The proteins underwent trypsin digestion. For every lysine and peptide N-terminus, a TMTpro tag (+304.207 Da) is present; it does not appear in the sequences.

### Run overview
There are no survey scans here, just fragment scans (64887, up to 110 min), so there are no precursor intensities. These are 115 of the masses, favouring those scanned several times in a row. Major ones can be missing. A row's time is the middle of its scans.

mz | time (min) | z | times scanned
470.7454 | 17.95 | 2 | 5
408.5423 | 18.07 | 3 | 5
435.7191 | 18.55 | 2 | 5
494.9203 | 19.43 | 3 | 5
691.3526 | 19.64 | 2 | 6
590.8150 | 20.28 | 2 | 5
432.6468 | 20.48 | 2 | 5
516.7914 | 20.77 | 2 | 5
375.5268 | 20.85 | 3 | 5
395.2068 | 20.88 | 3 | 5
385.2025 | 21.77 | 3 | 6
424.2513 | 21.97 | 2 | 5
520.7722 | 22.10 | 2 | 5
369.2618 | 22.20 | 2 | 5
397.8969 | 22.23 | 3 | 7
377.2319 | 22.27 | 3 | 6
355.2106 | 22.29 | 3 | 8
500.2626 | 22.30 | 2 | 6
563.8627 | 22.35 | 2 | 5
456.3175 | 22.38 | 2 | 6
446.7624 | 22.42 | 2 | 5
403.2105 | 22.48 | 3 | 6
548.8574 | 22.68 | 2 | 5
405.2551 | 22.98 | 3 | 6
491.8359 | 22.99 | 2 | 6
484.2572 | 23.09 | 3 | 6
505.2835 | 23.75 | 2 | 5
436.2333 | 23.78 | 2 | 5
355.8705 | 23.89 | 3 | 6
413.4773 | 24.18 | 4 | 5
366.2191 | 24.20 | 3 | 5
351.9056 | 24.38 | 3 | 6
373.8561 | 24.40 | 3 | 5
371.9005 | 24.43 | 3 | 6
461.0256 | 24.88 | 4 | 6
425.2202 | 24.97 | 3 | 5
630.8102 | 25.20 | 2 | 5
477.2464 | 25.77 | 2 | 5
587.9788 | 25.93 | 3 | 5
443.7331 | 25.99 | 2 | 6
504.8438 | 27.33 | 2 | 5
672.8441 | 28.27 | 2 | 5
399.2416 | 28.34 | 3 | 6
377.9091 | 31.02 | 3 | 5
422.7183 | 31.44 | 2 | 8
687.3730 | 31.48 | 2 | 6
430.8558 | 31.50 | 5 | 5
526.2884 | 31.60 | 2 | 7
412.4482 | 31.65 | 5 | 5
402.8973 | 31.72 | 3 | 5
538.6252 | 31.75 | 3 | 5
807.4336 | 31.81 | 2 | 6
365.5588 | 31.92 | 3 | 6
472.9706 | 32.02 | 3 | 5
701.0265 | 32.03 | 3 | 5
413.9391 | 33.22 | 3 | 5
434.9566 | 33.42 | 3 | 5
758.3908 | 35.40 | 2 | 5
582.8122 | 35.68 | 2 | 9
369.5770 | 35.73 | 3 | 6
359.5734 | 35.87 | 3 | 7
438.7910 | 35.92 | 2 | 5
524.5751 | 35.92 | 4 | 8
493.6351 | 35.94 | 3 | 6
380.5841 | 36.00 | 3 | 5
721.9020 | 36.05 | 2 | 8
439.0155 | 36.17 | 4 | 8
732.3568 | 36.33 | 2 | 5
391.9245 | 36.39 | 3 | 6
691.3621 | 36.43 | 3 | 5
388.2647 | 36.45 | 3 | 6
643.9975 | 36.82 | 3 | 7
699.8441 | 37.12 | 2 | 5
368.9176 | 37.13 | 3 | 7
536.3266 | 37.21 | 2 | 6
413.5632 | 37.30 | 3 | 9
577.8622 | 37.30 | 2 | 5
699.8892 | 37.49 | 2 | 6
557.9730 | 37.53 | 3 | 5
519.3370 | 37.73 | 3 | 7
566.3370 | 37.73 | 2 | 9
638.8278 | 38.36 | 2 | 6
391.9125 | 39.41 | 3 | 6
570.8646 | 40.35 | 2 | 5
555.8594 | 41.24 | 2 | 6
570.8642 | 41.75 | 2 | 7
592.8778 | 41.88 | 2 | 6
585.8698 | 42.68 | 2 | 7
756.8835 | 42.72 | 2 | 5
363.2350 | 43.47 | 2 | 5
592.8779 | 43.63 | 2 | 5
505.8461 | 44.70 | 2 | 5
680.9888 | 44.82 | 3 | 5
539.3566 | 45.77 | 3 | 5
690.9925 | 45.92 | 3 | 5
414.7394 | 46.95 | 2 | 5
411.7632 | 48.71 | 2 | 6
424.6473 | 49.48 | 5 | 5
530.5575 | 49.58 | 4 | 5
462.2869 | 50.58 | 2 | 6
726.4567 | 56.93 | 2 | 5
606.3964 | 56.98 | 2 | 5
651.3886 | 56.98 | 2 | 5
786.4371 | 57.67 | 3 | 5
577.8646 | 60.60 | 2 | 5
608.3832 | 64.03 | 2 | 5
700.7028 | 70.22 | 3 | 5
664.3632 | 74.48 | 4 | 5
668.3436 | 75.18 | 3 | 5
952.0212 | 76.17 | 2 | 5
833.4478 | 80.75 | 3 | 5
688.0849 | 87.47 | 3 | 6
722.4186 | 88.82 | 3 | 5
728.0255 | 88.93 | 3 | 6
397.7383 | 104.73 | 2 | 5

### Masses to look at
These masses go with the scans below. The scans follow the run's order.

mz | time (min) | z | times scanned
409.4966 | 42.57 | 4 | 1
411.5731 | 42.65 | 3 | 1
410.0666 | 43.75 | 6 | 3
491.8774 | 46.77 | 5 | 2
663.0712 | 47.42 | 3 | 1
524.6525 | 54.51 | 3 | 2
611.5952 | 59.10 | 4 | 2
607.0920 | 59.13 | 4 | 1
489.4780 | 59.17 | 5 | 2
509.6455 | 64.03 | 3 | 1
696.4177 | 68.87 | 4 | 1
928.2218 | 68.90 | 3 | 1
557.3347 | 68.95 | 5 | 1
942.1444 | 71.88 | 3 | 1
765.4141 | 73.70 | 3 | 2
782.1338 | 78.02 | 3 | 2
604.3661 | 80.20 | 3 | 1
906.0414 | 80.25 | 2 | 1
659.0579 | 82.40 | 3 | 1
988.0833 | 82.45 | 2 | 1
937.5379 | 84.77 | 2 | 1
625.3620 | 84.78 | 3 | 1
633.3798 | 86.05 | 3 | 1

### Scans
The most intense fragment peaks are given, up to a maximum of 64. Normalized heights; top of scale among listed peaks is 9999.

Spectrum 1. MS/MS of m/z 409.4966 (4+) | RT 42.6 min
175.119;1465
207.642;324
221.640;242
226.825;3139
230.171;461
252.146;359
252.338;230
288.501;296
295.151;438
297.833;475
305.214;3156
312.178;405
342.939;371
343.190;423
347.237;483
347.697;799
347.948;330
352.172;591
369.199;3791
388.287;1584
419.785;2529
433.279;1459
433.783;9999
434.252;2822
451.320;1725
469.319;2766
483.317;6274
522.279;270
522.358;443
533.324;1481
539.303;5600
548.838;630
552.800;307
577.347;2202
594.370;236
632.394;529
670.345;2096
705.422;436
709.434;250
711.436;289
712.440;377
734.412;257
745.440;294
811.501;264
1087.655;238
ID: EKVMGIGHR
Posterior probability: 99%
Peak identities:
- y1, 175.119
- y2-NH3, 295.151
- cleaved tag, 305.214
- y2, 312.178
- y3-NH3, 352.172
- y3, 369.199
- b2²⁺, 433.783
- b1, 434.252
- b3²⁺, 483.317
- y5-NH3, 522.279
- y5, 539.303
- b4²⁺, 548.838
- b5²⁺, 577.347
- y6, 670.345

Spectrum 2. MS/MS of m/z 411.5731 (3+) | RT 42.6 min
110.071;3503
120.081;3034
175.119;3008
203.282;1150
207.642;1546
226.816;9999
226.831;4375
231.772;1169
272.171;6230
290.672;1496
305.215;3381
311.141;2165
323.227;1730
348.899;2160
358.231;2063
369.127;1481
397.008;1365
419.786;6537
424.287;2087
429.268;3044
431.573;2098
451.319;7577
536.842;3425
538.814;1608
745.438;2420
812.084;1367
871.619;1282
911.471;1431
ID: unknown

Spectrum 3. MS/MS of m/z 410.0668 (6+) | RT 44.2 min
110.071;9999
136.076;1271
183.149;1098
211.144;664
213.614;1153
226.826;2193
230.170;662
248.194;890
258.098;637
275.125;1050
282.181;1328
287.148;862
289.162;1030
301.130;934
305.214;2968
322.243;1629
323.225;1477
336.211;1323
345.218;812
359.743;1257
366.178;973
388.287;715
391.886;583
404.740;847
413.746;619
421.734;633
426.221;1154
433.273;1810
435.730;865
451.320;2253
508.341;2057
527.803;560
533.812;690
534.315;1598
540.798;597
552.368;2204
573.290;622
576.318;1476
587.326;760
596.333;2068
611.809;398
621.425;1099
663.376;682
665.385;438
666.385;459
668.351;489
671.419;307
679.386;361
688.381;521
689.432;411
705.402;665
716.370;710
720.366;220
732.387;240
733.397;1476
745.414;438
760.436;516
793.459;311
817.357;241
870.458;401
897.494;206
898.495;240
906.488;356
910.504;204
ID: QYHHPLAIHLDHHTK
Posterior probability: 99%
Peak identities:
- Imm-H, 110.071
- Imm-Y, 136.076
- int. PL-CO, 183.149
- int. PL, 211.144
- int. HH, 275.125
- int. PLA, 282.181
- int. YH, 301.130
- cleaved tag, 305.214
- y3-H2O²⁺, 336.211
- y3²⁺, 345.218
- int. HLD, 366.178
- y4-H2O²⁺, 404.740
- y4²⁺, 413.746
- b1, 433.273
- b4²⁺, 435.730
- y1, 451.320
- y6²⁺, 527.803
- b6²⁺, 540.798
- y2, 552.368
- b7²⁺, 576.318
- y7-H2O²⁺, 587.326
- b2, 596.333
- y3-H2O, 671.419
- y9-H2O²⁺, 679.386
- y3, 689.432
- a3, 705.402
- b3-NH3, 716.370
- b3, 733.397
- y11²⁺, 793.459
- b4, 870.458

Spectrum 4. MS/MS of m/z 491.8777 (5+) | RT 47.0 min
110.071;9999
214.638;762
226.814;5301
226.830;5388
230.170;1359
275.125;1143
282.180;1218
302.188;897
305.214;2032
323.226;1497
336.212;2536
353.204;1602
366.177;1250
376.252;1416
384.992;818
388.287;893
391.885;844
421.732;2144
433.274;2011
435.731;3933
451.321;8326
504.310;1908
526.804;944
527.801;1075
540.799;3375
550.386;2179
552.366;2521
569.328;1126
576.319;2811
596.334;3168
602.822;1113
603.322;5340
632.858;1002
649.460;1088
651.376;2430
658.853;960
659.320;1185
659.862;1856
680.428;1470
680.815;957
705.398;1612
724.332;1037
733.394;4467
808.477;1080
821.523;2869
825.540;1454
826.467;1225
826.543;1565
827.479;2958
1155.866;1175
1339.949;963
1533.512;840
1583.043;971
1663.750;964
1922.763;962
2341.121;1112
Same neutral mass as scan 3, at another charge, but 3 min later. Shared peaks include scan 3's b2, b3, b4²⁺, b6²⁺, b7²⁺, y1, y2 and y6²⁺.
ID: QYHHPLAIHLDHHTK
Posterior probability: 99%
Peak identities:
- Imm-H, 110.071
- int. HH, 275.125
- int. PLA, 282.180
- cleaved tag, 305.214
- y3-H2O²⁺, 336.212
- int. HLD, 366.177
- b1, 433.274
- b4²⁺, 435.731
- y1, 451.321
- y6²⁺, 527.801
- b6²⁺, 540.799
- y2, 552.366
- b7²⁺, 576.319
- b2, 596.334
- b8²⁺, 632.858
- a3, 705.398
- b3, 733.394
- y4-H2O, 808.477

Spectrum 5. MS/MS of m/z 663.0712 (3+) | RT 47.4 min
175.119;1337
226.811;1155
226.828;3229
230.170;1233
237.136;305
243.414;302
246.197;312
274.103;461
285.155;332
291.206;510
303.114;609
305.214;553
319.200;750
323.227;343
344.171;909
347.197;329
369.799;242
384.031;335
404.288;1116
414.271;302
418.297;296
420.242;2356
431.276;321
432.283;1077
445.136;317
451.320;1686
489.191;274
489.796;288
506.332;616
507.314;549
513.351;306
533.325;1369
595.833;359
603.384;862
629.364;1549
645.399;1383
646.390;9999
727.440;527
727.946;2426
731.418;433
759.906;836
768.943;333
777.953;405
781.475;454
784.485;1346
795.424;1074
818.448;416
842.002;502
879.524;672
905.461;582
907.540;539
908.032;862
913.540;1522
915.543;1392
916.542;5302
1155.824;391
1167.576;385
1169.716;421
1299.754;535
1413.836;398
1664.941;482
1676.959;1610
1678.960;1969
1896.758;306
ID: DLPTSGSAAKK
Posterior probability: 99%
Peak identities:
- cleaved tag, 305.214
- b1, 420.242
- y1, 451.320
- y4²⁺, 513.351
- b2, 533.325
- y9²⁺, 727.946
- b4, 731.418
- b10²⁺, 768.943
- y10²⁺, 784.485
- b5, 818.448

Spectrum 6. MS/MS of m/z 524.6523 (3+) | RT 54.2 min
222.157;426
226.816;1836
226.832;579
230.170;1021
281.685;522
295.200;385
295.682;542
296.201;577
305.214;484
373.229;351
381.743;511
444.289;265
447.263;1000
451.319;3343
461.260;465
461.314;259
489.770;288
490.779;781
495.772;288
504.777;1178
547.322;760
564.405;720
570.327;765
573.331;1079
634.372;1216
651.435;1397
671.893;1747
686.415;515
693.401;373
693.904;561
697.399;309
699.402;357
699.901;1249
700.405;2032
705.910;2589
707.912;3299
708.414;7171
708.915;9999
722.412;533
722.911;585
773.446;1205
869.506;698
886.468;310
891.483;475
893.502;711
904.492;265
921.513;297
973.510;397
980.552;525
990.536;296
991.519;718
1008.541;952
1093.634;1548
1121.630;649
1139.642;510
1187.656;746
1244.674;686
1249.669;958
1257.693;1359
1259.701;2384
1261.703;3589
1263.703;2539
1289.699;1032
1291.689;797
ID: REISMSIK
Posterior probability: 99%
Peak identities:
- b2²⁺, 295.682
- cleaved tag, 305.214
- y1, 451.319
- b5²⁺, 461.260
- b1, 461.314
- b6-H2O²⁺, 495.772
- b6²⁺, 504.777
- y2, 564.405
- b2-NH3, 573.331
- y3, 651.435
- b3-NH3, 686.415
- b4-NH3, 773.446
- y5, 869.506
- b5-NH3, 904.492
- b5, 921.513
- a6, 980.552
- b6-H2O, 990.536
- b6-NH3, 991.519
- b6, 1008.541
- a7, 1093.634
- b7, 1121.630

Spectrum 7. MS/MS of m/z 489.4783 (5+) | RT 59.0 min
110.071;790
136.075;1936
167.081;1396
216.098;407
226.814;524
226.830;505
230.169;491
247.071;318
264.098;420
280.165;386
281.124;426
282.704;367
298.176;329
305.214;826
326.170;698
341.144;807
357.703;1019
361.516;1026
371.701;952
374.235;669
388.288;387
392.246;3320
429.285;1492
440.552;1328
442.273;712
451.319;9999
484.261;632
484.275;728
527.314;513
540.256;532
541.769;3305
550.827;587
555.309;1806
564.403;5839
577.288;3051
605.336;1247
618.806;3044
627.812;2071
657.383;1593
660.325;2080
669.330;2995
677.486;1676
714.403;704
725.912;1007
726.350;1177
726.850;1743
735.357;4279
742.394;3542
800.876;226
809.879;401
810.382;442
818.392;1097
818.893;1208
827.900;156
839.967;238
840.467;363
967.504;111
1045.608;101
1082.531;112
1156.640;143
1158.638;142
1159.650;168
ID: HYHPQDATTNPSLLLK
Posterior probability: 99%
Peak identities:
- Imm-H, 110.071
- Imm-Y, 136.075
- int. TN, 216.098
- int. PSL-H2O, 280.165
- y2²⁺, 282.704
- int. PSL, 298.176
- cleaved tag, 305.214
- int. PQD, 341.144
- b6³⁺, 361.516
- b3²⁺, 371.701
- b1, 442.273
- y1, 451.319
- b5²⁺, 484.261
- b6²⁺, 541.769
- y2, 564.403
- b7²⁺, 577.288
- b2, 605.336
- b8-H2O²⁺, 618.806
- b8²⁺, 627.812
- b9-H2O²⁺, 669.330
- y3, 677.486
- a3, 714.403
- b10-H2O²⁺, 726.350
- b10-NH3²⁺, 726.850
- b10²⁺, 735.357
- b3, 742.394
- b12-H2O²⁺, 818.392
- b12-NH3²⁺, 818.893
- b5, 967.504
- b6, 1082.531

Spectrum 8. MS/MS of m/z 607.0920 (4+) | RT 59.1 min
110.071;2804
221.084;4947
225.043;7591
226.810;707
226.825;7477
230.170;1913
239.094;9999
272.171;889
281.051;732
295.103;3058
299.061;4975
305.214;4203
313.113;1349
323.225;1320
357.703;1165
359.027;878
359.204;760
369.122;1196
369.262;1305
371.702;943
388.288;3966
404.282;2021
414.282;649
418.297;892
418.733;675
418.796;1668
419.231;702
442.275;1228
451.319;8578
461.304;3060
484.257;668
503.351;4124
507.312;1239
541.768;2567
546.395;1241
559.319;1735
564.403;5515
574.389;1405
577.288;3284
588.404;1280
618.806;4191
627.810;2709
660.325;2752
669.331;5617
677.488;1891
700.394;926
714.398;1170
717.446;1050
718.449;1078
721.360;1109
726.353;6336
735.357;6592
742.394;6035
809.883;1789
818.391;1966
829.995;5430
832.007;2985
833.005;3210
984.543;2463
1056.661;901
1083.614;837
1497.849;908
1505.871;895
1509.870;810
ID: none found

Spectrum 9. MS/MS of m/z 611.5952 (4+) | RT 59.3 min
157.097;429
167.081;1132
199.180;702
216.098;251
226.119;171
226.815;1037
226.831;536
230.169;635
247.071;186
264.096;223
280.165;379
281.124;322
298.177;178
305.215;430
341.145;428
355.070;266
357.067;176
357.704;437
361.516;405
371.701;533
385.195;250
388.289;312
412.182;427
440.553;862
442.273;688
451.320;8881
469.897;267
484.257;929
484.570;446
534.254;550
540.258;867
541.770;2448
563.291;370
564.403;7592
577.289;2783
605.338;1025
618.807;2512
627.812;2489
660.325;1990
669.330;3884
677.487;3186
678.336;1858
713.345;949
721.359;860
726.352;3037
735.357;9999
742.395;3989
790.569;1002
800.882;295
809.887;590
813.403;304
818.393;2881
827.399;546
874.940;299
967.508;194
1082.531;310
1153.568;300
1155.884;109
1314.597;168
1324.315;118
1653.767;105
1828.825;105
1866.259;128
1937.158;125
The same neutral mass as scan 7, at another charge and at about the same time. Recurring here: scan 7's b6²⁺, b6³⁺, b7²⁺, b8²⁺, b10²⁺, y1, y2 and y3.
ID: HYHPQDATTNPSLLLK
Posterior probability: 99%
Peak identities:
- int. TN, 216.098
- int. PQ, 226.119
- int. PSL-H2O, 280.165
- int. PSL, 298.177
- cleaved tag, 305.215
- int. PQD, 341.145
- b6³⁺, 361.516
- b3²⁺, 371.701
- b7³⁺, 385.195
- int. PQDA, 412.182
- b1, 442.273
- y1, 451.320
- b5²⁺, 484.257
- b6²⁺, 541.770
- y2, 564.403
- b7²⁺, 577.289
- b2, 605.338
- b8-H2O²⁺, 618.807
- b8²⁺, 627.812
- b9-H2O²⁺, 669.330
- y3, 677.487
- b9²⁺, 678.336
- b10-H2O²⁺, 726.352
- b10²⁺, 735.357
- b3, 742.395
- y4, 790.569
- b12-H2O²⁺, 818.393
- b12²⁺, 827.399
- b13-H2O²⁺, 874.940
- b5, 967.508
- b6, 1082.531
- b7, 1153.568

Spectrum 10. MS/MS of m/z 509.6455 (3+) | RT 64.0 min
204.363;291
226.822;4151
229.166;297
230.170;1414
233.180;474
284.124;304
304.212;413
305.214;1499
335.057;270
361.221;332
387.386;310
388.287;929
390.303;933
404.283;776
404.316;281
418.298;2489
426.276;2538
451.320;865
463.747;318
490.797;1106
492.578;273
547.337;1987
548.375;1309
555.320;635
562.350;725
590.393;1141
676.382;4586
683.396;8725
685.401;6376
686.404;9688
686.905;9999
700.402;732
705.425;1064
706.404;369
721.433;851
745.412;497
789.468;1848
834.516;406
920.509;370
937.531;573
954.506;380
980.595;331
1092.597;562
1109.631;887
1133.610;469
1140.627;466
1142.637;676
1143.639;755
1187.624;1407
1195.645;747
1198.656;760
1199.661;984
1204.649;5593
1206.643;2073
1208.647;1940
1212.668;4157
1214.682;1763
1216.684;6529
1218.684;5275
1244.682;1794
ID: IEELMKR
Posterior probability: 98%
Peak identities:
- y2²⁺, 304.212
- cleaved tag, 305.214
- y3-NH3²⁺, 361.221
- a1, 390.303
- b1, 418.298
- y4²⁺, 426.276
- y5²⁺, 490.797
- b2, 547.337
- y6²⁺, 555.320
- y2-NH3, 590.393
- b3, 676.382
- y3-NH3, 721.433
- b4, 789.468
- y4-NH3, 834.516
- b5, 920.509
- y5, 980.595
- y6-NH3, 1092.597
- y6, 1109.631

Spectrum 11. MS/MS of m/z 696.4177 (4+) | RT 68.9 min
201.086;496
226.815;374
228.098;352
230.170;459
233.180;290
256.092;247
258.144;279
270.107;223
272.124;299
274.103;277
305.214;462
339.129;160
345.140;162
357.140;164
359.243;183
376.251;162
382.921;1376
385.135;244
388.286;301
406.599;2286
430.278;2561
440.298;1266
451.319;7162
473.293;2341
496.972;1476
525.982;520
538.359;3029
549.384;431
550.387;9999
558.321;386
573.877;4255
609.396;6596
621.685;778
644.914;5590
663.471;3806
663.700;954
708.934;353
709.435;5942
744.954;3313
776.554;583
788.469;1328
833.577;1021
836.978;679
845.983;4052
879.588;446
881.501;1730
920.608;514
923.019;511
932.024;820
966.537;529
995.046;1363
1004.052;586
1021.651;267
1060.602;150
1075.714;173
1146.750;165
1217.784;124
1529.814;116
ID: AKAPVAAAEASDATSGLIVK
Posterior probability: 99%
Peak identities:
- int. AE, 201.086
- int. ASD-H2O, 256.092
- int. SGL, 258.144
- int. AAE, 272.124
- int. ASD, 274.103
- cleaved tag, 305.214
- int. ASDA, 345.140
- b1, 376.251
- b3²⁺, 440.298
- y1, 451.319
- b5²⁺, 538.359
- y2, 550.387
- b6²⁺, 573.877
- b7²⁺, 609.396
- b8²⁺, 644.914
- y3, 663.471
- b9²⁺, 709.435
- b10²⁺, 744.954
- y4, 776.554
- b11²⁺, 788.469
- y5, 833.577
- b12-H2O²⁺, 836.978
- b12²⁺, 845.983
- b3, 879.588
- b13²⁺, 881.501
- y6, 920.608
- b14-H2O²⁺, 923.019
- b14²⁺, 932.024
- b15-H2O²⁺, 966.537
- b16-H2O²⁺, 995.046
- b16²⁺, 1004.052
- y7, 1021.651
- b17²⁺, 1060.602
- b5, 1075.714
- b6, 1146.750
- b7, 1217.784

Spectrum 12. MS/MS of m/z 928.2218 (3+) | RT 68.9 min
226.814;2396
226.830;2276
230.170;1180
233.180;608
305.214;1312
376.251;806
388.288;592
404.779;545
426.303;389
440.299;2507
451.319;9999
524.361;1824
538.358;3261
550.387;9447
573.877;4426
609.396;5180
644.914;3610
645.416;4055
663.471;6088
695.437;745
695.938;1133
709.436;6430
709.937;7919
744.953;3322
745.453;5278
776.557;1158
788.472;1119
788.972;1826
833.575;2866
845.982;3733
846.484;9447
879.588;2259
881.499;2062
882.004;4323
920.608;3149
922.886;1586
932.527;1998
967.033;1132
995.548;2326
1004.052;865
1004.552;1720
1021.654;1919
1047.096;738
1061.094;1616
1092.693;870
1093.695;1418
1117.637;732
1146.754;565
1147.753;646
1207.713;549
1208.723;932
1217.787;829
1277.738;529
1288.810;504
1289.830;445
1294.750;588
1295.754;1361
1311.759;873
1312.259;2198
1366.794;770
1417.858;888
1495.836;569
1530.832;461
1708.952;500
Same neutral mass as scan 11, at another charge and at about the same time. The peaks in common include that scan's b16²⁺, y1, y2, y3, y4, y5, y6 and y7.
ID: AKAPVAAAEASDATSGLIVK
Posterior probability: 99%
Peak identities:
- cleaved tag, 305.214
- b1, 376.251
- b2²⁺, 404.779
- b3²⁺, 440.299
- y1, 451.319
- b5²⁺, 538.358
- y2, 550.387
- b6²⁺, 573.877
- b7²⁺, 609.396
- b8²⁺, 644.914
- b8²⁺ isotope, 645.416
- y3, 663.471
- b9²⁺, 709.436
- b9²⁺ isotope, 709.937
- b10²⁺, 744.953
- b10²⁺ isotope, 745.453
- y4, 776.557
- b11²⁺, 788.472
- b11²⁺ isotope, 788.972
- y5, 833.575
- b12²⁺, 845.982
- b3, 879.588
- b13²⁺, 881.499
- b13²⁺ isotope, 882.004
- y6, 920.608
- b15-NH3²⁺, 967.033
- b16-NH3²⁺, 995.548
- b16²⁺, 1004.052
- b16²⁺ isotope, 1004.552
- y7, 1021.654
- y8, 1092.693
- b6, 1146.754
- b6 isotope, 1147.753
- y9, 1207.713
- b7, 1217.787
- b8, 1288.810
- y10, 1294.750
- b9, 1417.858

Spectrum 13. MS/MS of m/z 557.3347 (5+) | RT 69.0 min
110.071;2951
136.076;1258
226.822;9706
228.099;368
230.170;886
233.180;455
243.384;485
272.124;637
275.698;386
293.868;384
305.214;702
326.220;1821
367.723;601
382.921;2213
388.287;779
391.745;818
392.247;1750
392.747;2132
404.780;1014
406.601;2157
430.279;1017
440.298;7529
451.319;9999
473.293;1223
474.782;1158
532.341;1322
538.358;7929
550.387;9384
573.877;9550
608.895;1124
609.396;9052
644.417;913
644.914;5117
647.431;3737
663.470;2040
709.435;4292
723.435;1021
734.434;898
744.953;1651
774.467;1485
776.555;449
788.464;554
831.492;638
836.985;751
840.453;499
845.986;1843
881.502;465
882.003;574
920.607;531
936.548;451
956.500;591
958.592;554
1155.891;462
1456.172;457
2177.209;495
The same neutral mass as scan 11, in a different charge state and at about the same time. Shared peaks include scan 11's b11²⁺, b12²⁺, b13²⁺, y1, y2, y3, y4 and y6.
ID: AKAPVAAAEASDATSGLIVK
Posterior probability: 99%
Peak identities:
- int. AAE, 272.124
- y2²⁺, 275.698
- cleaved tag, 305.214
- b2²⁺, 404.780
- b3²⁺, 440.298
- y1, 451.319
- b5²⁺, 538.358
- y2, 550.387
- b6²⁺, 573.877
- b7²⁺, 609.396
- b8²⁺, 644.914
- y3, 663.470
- b9²⁺, 709.435
- b10²⁺, 744.953
- y4, 776.555
- b11²⁺, 788.464
- b12-H2O²⁺, 836.985
- b12²⁺, 845.986
- b13²⁺, 881.502
- b13²⁺ isotope, 882.003
- y6, 920.607

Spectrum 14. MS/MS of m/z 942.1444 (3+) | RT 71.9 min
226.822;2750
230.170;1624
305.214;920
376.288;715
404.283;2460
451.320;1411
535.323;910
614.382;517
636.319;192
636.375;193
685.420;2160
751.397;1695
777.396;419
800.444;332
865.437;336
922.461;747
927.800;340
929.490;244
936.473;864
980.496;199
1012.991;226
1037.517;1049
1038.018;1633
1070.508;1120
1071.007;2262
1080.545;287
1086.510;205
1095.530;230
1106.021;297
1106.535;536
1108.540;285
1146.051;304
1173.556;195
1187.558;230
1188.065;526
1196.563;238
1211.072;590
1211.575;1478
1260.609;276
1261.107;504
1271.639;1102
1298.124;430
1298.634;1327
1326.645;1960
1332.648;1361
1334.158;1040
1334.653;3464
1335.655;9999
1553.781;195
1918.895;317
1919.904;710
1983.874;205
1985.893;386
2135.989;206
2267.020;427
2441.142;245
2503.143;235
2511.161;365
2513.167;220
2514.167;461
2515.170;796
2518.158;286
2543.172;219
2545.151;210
ID: VMTDNGWFAARPSGTEDAYK
Posterior probability: 99%
Peak identities:
- cleaved tag, 305.214
- a1, 376.288
- b1, 404.283
- y1, 451.320
- b2, 535.323
- y2, 614.382
- y9²⁺, 636.319
- b3, 636.375
- y3, 685.420
- b4, 751.397
- b11²⁺, 777.396
- y4, 800.444
- b5, 865.437
- b6, 922.461
- y5, 929.490
- parent-NH3³⁺, 936.473
- y15²⁺, 980.496
- b16²⁺, 1012.991
- y16²⁺, 1037.517
- y16²⁺ isotope, 1038.018
- b17²⁺, 1070.508
- b17²⁺ isotope, 1071.007
- a7, 1080.545
- y17-NH3²⁺, 1086.510
- b18²⁺, 1106.021
- b7, 1108.540
- b19²⁺, 1187.558
- b19²⁺ isotope, 1188.065
- y19²⁺, 1211.072
- y19²⁺ isotope, 1211.575
- y9, 1271.639
- b9, 1326.645
- b11, 1553.781

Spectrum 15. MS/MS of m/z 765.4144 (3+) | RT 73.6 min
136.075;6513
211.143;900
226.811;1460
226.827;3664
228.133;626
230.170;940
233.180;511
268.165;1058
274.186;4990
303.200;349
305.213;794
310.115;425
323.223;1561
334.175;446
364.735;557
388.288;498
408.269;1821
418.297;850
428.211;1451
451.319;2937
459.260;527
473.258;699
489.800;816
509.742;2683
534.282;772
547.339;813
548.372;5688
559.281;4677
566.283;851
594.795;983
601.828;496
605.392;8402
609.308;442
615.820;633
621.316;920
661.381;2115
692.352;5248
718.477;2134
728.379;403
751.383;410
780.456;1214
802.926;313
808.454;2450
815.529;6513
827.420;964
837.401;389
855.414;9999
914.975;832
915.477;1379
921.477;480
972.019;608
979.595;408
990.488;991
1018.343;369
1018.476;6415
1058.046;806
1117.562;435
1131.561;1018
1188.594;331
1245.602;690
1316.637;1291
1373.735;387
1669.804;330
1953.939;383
ID: NDSAYYIGGAYPLGPK
Posterior probability: 99%
Peak identities:
- Imm-Y, 136.075
- int. PL, 211.143
- int. IGG, 228.133
- int. PLG, 268.165
- y3²⁺, 303.200
- cleaved tag, 305.213
- int. YIG, 334.175
- y5²⁺, 408.269
- y1, 451.319
- y6²⁺, 489.800
- b2, 534.282
- y2, 548.372
- y3, 605.392
- b3, 621.316
- b4, 692.352
- y4, 718.477
- y5, 815.529
- a5, 827.420
- b5-H2O, 837.401
- b5, 855.414
- a6, 990.488
- b6, 1018.476
- b7, 1131.561
- b9, 1245.602
- b10, 1316.637

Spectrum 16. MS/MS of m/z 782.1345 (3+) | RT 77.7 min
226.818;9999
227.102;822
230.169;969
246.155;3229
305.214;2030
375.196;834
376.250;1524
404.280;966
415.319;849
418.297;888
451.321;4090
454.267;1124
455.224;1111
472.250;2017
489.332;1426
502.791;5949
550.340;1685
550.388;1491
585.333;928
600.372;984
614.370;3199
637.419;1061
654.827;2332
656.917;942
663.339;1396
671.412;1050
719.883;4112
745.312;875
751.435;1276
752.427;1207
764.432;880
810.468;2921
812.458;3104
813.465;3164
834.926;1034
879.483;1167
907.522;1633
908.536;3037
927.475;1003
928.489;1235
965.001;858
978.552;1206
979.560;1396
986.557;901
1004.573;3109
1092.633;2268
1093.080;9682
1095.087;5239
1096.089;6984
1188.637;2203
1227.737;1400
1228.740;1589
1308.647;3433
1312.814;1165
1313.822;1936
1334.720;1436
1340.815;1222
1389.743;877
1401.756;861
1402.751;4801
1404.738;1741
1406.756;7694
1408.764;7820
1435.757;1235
ID: RIPVTLDQIPPEMVK
Posterior probability: 99%
Peak identities:
- cleaved tag, 305.214
- y1, 451.321
- y5²⁺, 454.267
- y6²⁺, 502.791
- b7²⁺, 550.340
- y2, 550.388
- b8²⁺, 614.370
- y4, 810.468
- y5, 907.522
- y6-H2O, 986.557
- y6, 1004.573
- b8, 1227.737
- b8 isotope, 1228.740
- b9, 1340.815
Likely also present: ALFDQVLPAER (2+), giving y3 375.196, y4 472.250, b2 489.332, y5 585.333, y7 812.458, b5 879.483, b6 978.552

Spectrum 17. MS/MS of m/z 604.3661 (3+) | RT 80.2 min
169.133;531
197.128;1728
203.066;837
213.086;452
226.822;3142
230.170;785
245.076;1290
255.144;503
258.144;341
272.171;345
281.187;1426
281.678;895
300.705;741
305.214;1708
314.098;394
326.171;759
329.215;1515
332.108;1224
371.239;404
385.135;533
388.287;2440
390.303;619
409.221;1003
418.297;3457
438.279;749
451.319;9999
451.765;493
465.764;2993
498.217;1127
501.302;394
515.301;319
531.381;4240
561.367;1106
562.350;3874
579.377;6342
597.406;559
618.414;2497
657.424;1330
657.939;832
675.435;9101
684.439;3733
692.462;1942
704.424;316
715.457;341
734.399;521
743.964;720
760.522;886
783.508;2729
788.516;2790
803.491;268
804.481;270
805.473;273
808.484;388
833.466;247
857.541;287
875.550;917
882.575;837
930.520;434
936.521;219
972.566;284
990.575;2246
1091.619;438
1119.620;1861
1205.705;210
ID: LISGLSDELQK
Posterior probability: 99%
Peak identities:
- int. SD, 203.066
- int. DE, 245.076
- int. ISG, 258.144
- y2-NH3²⁺, 281.678
- cleaved tag, 305.214
- int. SDE-H2O, 314.098
- int. SDE, 332.108
- a1, 390.303
- b1, 418.297
- y1, 451.319
- b2, 531.381
- y2-H2O, 561.367
- y2-NH3, 562.350
- y2, 579.377
- b3, 618.414
- b4-H2O, 657.424
- b4, 675.435
- y3, 692.462
- a5, 760.522
- b5, 788.516
- y4-H2O, 803.491
- y4-NH3, 804.481
- b6-H2O, 857.541
- b6, 875.550
- y5, 936.521
- b7-H2O, 972.566
- b7, 990.575
- a8, 1091.619
- b8, 1119.620

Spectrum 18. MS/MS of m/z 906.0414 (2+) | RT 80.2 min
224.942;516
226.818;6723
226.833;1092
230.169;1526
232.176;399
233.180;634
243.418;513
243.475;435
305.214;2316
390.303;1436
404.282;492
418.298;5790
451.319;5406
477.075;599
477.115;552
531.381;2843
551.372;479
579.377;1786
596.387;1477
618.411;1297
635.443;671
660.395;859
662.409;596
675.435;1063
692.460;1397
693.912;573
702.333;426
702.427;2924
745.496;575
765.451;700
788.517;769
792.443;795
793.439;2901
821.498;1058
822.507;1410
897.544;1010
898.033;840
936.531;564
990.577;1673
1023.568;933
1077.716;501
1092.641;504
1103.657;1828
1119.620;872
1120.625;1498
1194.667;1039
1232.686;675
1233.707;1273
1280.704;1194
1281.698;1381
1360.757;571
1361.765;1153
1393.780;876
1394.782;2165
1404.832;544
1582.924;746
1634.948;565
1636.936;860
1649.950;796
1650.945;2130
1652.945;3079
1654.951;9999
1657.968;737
Same neutral mass as scan 17, at another charge and at about the same time. Recurring here: that scan's b4, b5, b7, b8, y1, y2, y3 and y5.
ID: LISGLSDELQK
Posterior probability: 99%
Peak identities:
- cleaved tag, 305.214
- a1, 390.303
- b1, 418.298
- y1, 451.319
- b2, 531.381
- y2, 579.377
- b3, 618.411
- b4, 675.435
- y3, 692.460
- b5, 788.517
- y4, 821.498
- y5, 936.531
- b7, 990.577
- y6, 1023.568
- b8, 1119.620
- y9, 1280.704
- y9 isotope, 1281.698
- b10, 1360.757
- y10, 1393.780

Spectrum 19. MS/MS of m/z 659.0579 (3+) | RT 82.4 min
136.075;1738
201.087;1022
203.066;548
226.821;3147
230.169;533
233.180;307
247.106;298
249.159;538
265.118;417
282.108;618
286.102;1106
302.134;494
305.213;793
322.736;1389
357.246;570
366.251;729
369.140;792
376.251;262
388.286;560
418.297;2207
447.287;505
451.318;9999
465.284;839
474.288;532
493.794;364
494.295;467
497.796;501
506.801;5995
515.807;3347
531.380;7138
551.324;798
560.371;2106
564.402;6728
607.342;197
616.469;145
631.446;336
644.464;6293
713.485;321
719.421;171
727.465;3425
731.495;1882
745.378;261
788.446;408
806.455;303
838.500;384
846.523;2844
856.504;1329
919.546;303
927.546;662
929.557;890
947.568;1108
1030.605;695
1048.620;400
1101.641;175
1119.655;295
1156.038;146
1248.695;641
ID: LIISDTTAEYLK
Posterior probability: 99%
Peak identities:
- Imm-Y, 136.075
- int. AE, 201.087
- int. SD, 203.066
- int. TAE, 302.134
- cleaved tag, 305.213
- b1, 418.297
- y1, 451.318
- b2, 531.380
- y2, 564.402
- a3, 616.469
- b3, 644.464
- b4-H2O, 713.485
- y3, 727.465
- b4, 731.495
- y4-H2O, 838.500
- b5, 846.523
- y4, 856.504
- y5, 927.546
- b6-H2O, 929.557
- b6, 947.568
- b7-H2O, 1030.605
- b7, 1048.620
- b8-H2O, 1101.641
- b8, 1119.655
- b9, 1248.695

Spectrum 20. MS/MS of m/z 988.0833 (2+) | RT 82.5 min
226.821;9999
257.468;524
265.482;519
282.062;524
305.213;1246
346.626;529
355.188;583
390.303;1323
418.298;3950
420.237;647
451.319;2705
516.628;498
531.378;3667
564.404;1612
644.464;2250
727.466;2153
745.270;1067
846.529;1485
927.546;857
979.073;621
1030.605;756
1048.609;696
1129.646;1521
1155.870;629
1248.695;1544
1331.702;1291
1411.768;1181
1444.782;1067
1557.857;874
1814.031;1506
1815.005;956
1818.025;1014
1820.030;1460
The same neutral mass as scan 19, in a different charge state and at about the same time. Shared peaks include that scan's b3, b5, b7, b9, y1, y2, y3 and y5.
ID: LIISDTTAEYLK
Posterior probability: 99%
Peak identities:
- cleaved tag, 305.213
- a1, 390.303
- b1, 418.298
- y1, 451.319
- b2, 531.378
- y2, 564.404
- b3, 644.464
- y3, 727.466
- b5, 846.529
- y5, 927.546
- parent-H2O²⁺, 979.073
- b7-H2O, 1030.605
- b7, 1048.609
- y7, 1129.646
- b9, 1248.695
- y9, 1331.702
- b10, 1411.768
- y10, 1444.782
- y11, 1557.857

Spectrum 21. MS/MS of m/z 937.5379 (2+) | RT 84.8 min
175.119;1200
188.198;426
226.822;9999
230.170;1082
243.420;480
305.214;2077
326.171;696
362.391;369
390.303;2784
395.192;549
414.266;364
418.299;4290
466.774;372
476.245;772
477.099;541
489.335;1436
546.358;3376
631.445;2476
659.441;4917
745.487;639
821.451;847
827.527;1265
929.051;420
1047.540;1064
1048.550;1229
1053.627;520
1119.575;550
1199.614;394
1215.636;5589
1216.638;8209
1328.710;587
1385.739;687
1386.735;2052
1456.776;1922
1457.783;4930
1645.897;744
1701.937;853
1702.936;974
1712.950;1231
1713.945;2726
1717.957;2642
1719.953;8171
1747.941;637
ID: IAGLPAPEVFVTAER
Posterior probability: 99%
Peak identities:
- y1, 175.119
- cleaved tag, 305.214
- int. PEV, 326.171
- a1, 390.303
- int. PAPE, 395.192
- b1, 418.299
- y4, 476.245
- b2, 489.335
- b3, 546.358
- a4, 631.445
- b4, 659.441
- y7, 821.451
- b6, 827.527
- y9, 1047.540
- y9 isotope, 1048.550
- b8, 1053.627
- y11, 1215.636
- y11 isotope, 1216.638
- y12, 1328.710
- y13, 1385.739
- y14, 1456.776

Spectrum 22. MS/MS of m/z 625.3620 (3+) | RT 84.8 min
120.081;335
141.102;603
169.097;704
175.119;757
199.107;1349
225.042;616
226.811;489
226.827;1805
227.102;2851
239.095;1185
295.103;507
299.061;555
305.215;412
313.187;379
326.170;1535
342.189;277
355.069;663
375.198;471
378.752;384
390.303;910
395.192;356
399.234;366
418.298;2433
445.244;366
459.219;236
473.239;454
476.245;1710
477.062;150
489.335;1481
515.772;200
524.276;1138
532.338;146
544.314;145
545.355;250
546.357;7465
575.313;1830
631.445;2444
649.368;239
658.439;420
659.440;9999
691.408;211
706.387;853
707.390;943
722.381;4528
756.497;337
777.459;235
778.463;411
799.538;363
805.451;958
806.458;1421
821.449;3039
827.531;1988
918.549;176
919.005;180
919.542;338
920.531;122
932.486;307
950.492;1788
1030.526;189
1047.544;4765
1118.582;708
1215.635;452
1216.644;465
The same neutral mass as scan 21, at another charge and at about the same time. The peaks in common include scan 21's b3, b4, b6, y1, y4, y7, y9 and y11.
ID: IAGLPAPEVFVTAER
Posterior probability: 99%
Peak identities:
- Imm-F, 120.081
- int. PA-CO, 141.102
- int. PA, 169.097
- y1, 175.119
- int. PE-CO, 199.107
- int. PE, 227.102
- cleaved tag, 305.215
- int. PEV, 326.170
- y3, 375.198
- a1, 390.303
- int. PAPE, 395.192
- b1, 418.298
- y4-NH3, 459.219
- int. PEVF, 473.239
- y4, 476.245
- b2, 489.335
- y9²⁺, 524.276
- b3, 546.357
- y5, 575.313
- a4, 631.445
- b4, 659.440
- y6, 722.381
- b5, 756.497
- a6, 799.538
- y7, 821.449
- b6, 827.531
- y8-H2O, 932.486
- y8, 950.492
- y9-NH3, 1030.526
- y9, 1047.544
- y10, 1118.582
- y11, 1215.635
- y11 isotope, 1216.644

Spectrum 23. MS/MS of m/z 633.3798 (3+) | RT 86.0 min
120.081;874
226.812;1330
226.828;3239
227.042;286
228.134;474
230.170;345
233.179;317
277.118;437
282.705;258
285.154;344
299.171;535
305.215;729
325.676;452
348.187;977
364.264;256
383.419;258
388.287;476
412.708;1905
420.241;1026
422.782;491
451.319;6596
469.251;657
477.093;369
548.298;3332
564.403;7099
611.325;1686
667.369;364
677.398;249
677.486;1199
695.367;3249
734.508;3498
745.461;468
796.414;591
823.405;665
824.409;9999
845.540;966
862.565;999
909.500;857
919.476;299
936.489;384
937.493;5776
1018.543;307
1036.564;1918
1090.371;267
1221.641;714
ID: DQFELVQGILK
Posterior probability: 99%
Peak identities:
- Imm-F, 120.081
- int. VQ, 228.134
- int. FE, 277.118
- y2²⁺, 282.705
- int. VQG, 285.154
- int. QGI, 299.171
- cleaved tag, 305.215
- b1, 420.241
- y1, 451.319
- b2, 548.298
- y2, 564.403
- a3, 667.369
- y3, 677.486
- b3, 695.367
- y4, 734.508
- a4, 796.414
- b4, 824.409
- y5-NH3, 845.540
- y5, 862.565
- a5, 909.500
- b5-H2O, 919.476
- b5, 937.493
- b6-H2O, 1018.543
- b6, 1036.564
- b8, 1221.641

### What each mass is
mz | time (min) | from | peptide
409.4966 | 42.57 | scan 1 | EKVMGIGHR
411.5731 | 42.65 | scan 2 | no label
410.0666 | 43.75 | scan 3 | QYHHPLAIHLDHHTK
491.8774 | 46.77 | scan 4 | QYHHPLAIHLDHHTK
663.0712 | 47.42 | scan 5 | DLPTSGSAAKK
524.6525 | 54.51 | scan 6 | REISMSIK
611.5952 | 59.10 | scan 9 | HYHPQDATTNPSLLLK
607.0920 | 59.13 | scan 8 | no label
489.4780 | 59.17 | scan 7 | HYHPQDATTNPSLLLK
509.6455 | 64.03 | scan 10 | IEELMKR
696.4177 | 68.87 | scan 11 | AKAPVAAAEASDATSGLIVK
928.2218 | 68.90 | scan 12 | AKAPVAAAEASDATSGLIVK
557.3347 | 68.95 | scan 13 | AKAPVAAAEASDATSGLIVK
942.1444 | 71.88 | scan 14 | VMTDNGWFAARPSGTEDAYK
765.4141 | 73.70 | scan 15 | NDSAYYIGGAYPLGPK
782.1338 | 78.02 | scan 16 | RIPVTLDQIPPEMVK
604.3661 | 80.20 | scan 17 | LISGLSDELQK
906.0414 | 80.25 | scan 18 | LISGLSDELQK
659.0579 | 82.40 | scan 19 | LIISDTTAEYLK
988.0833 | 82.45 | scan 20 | LIISDTTAEYLK
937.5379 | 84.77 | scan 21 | IAGLPAPEVFVTAER
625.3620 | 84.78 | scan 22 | IAGLPAPEVFVTAER
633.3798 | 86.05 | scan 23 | DQFELVQGILK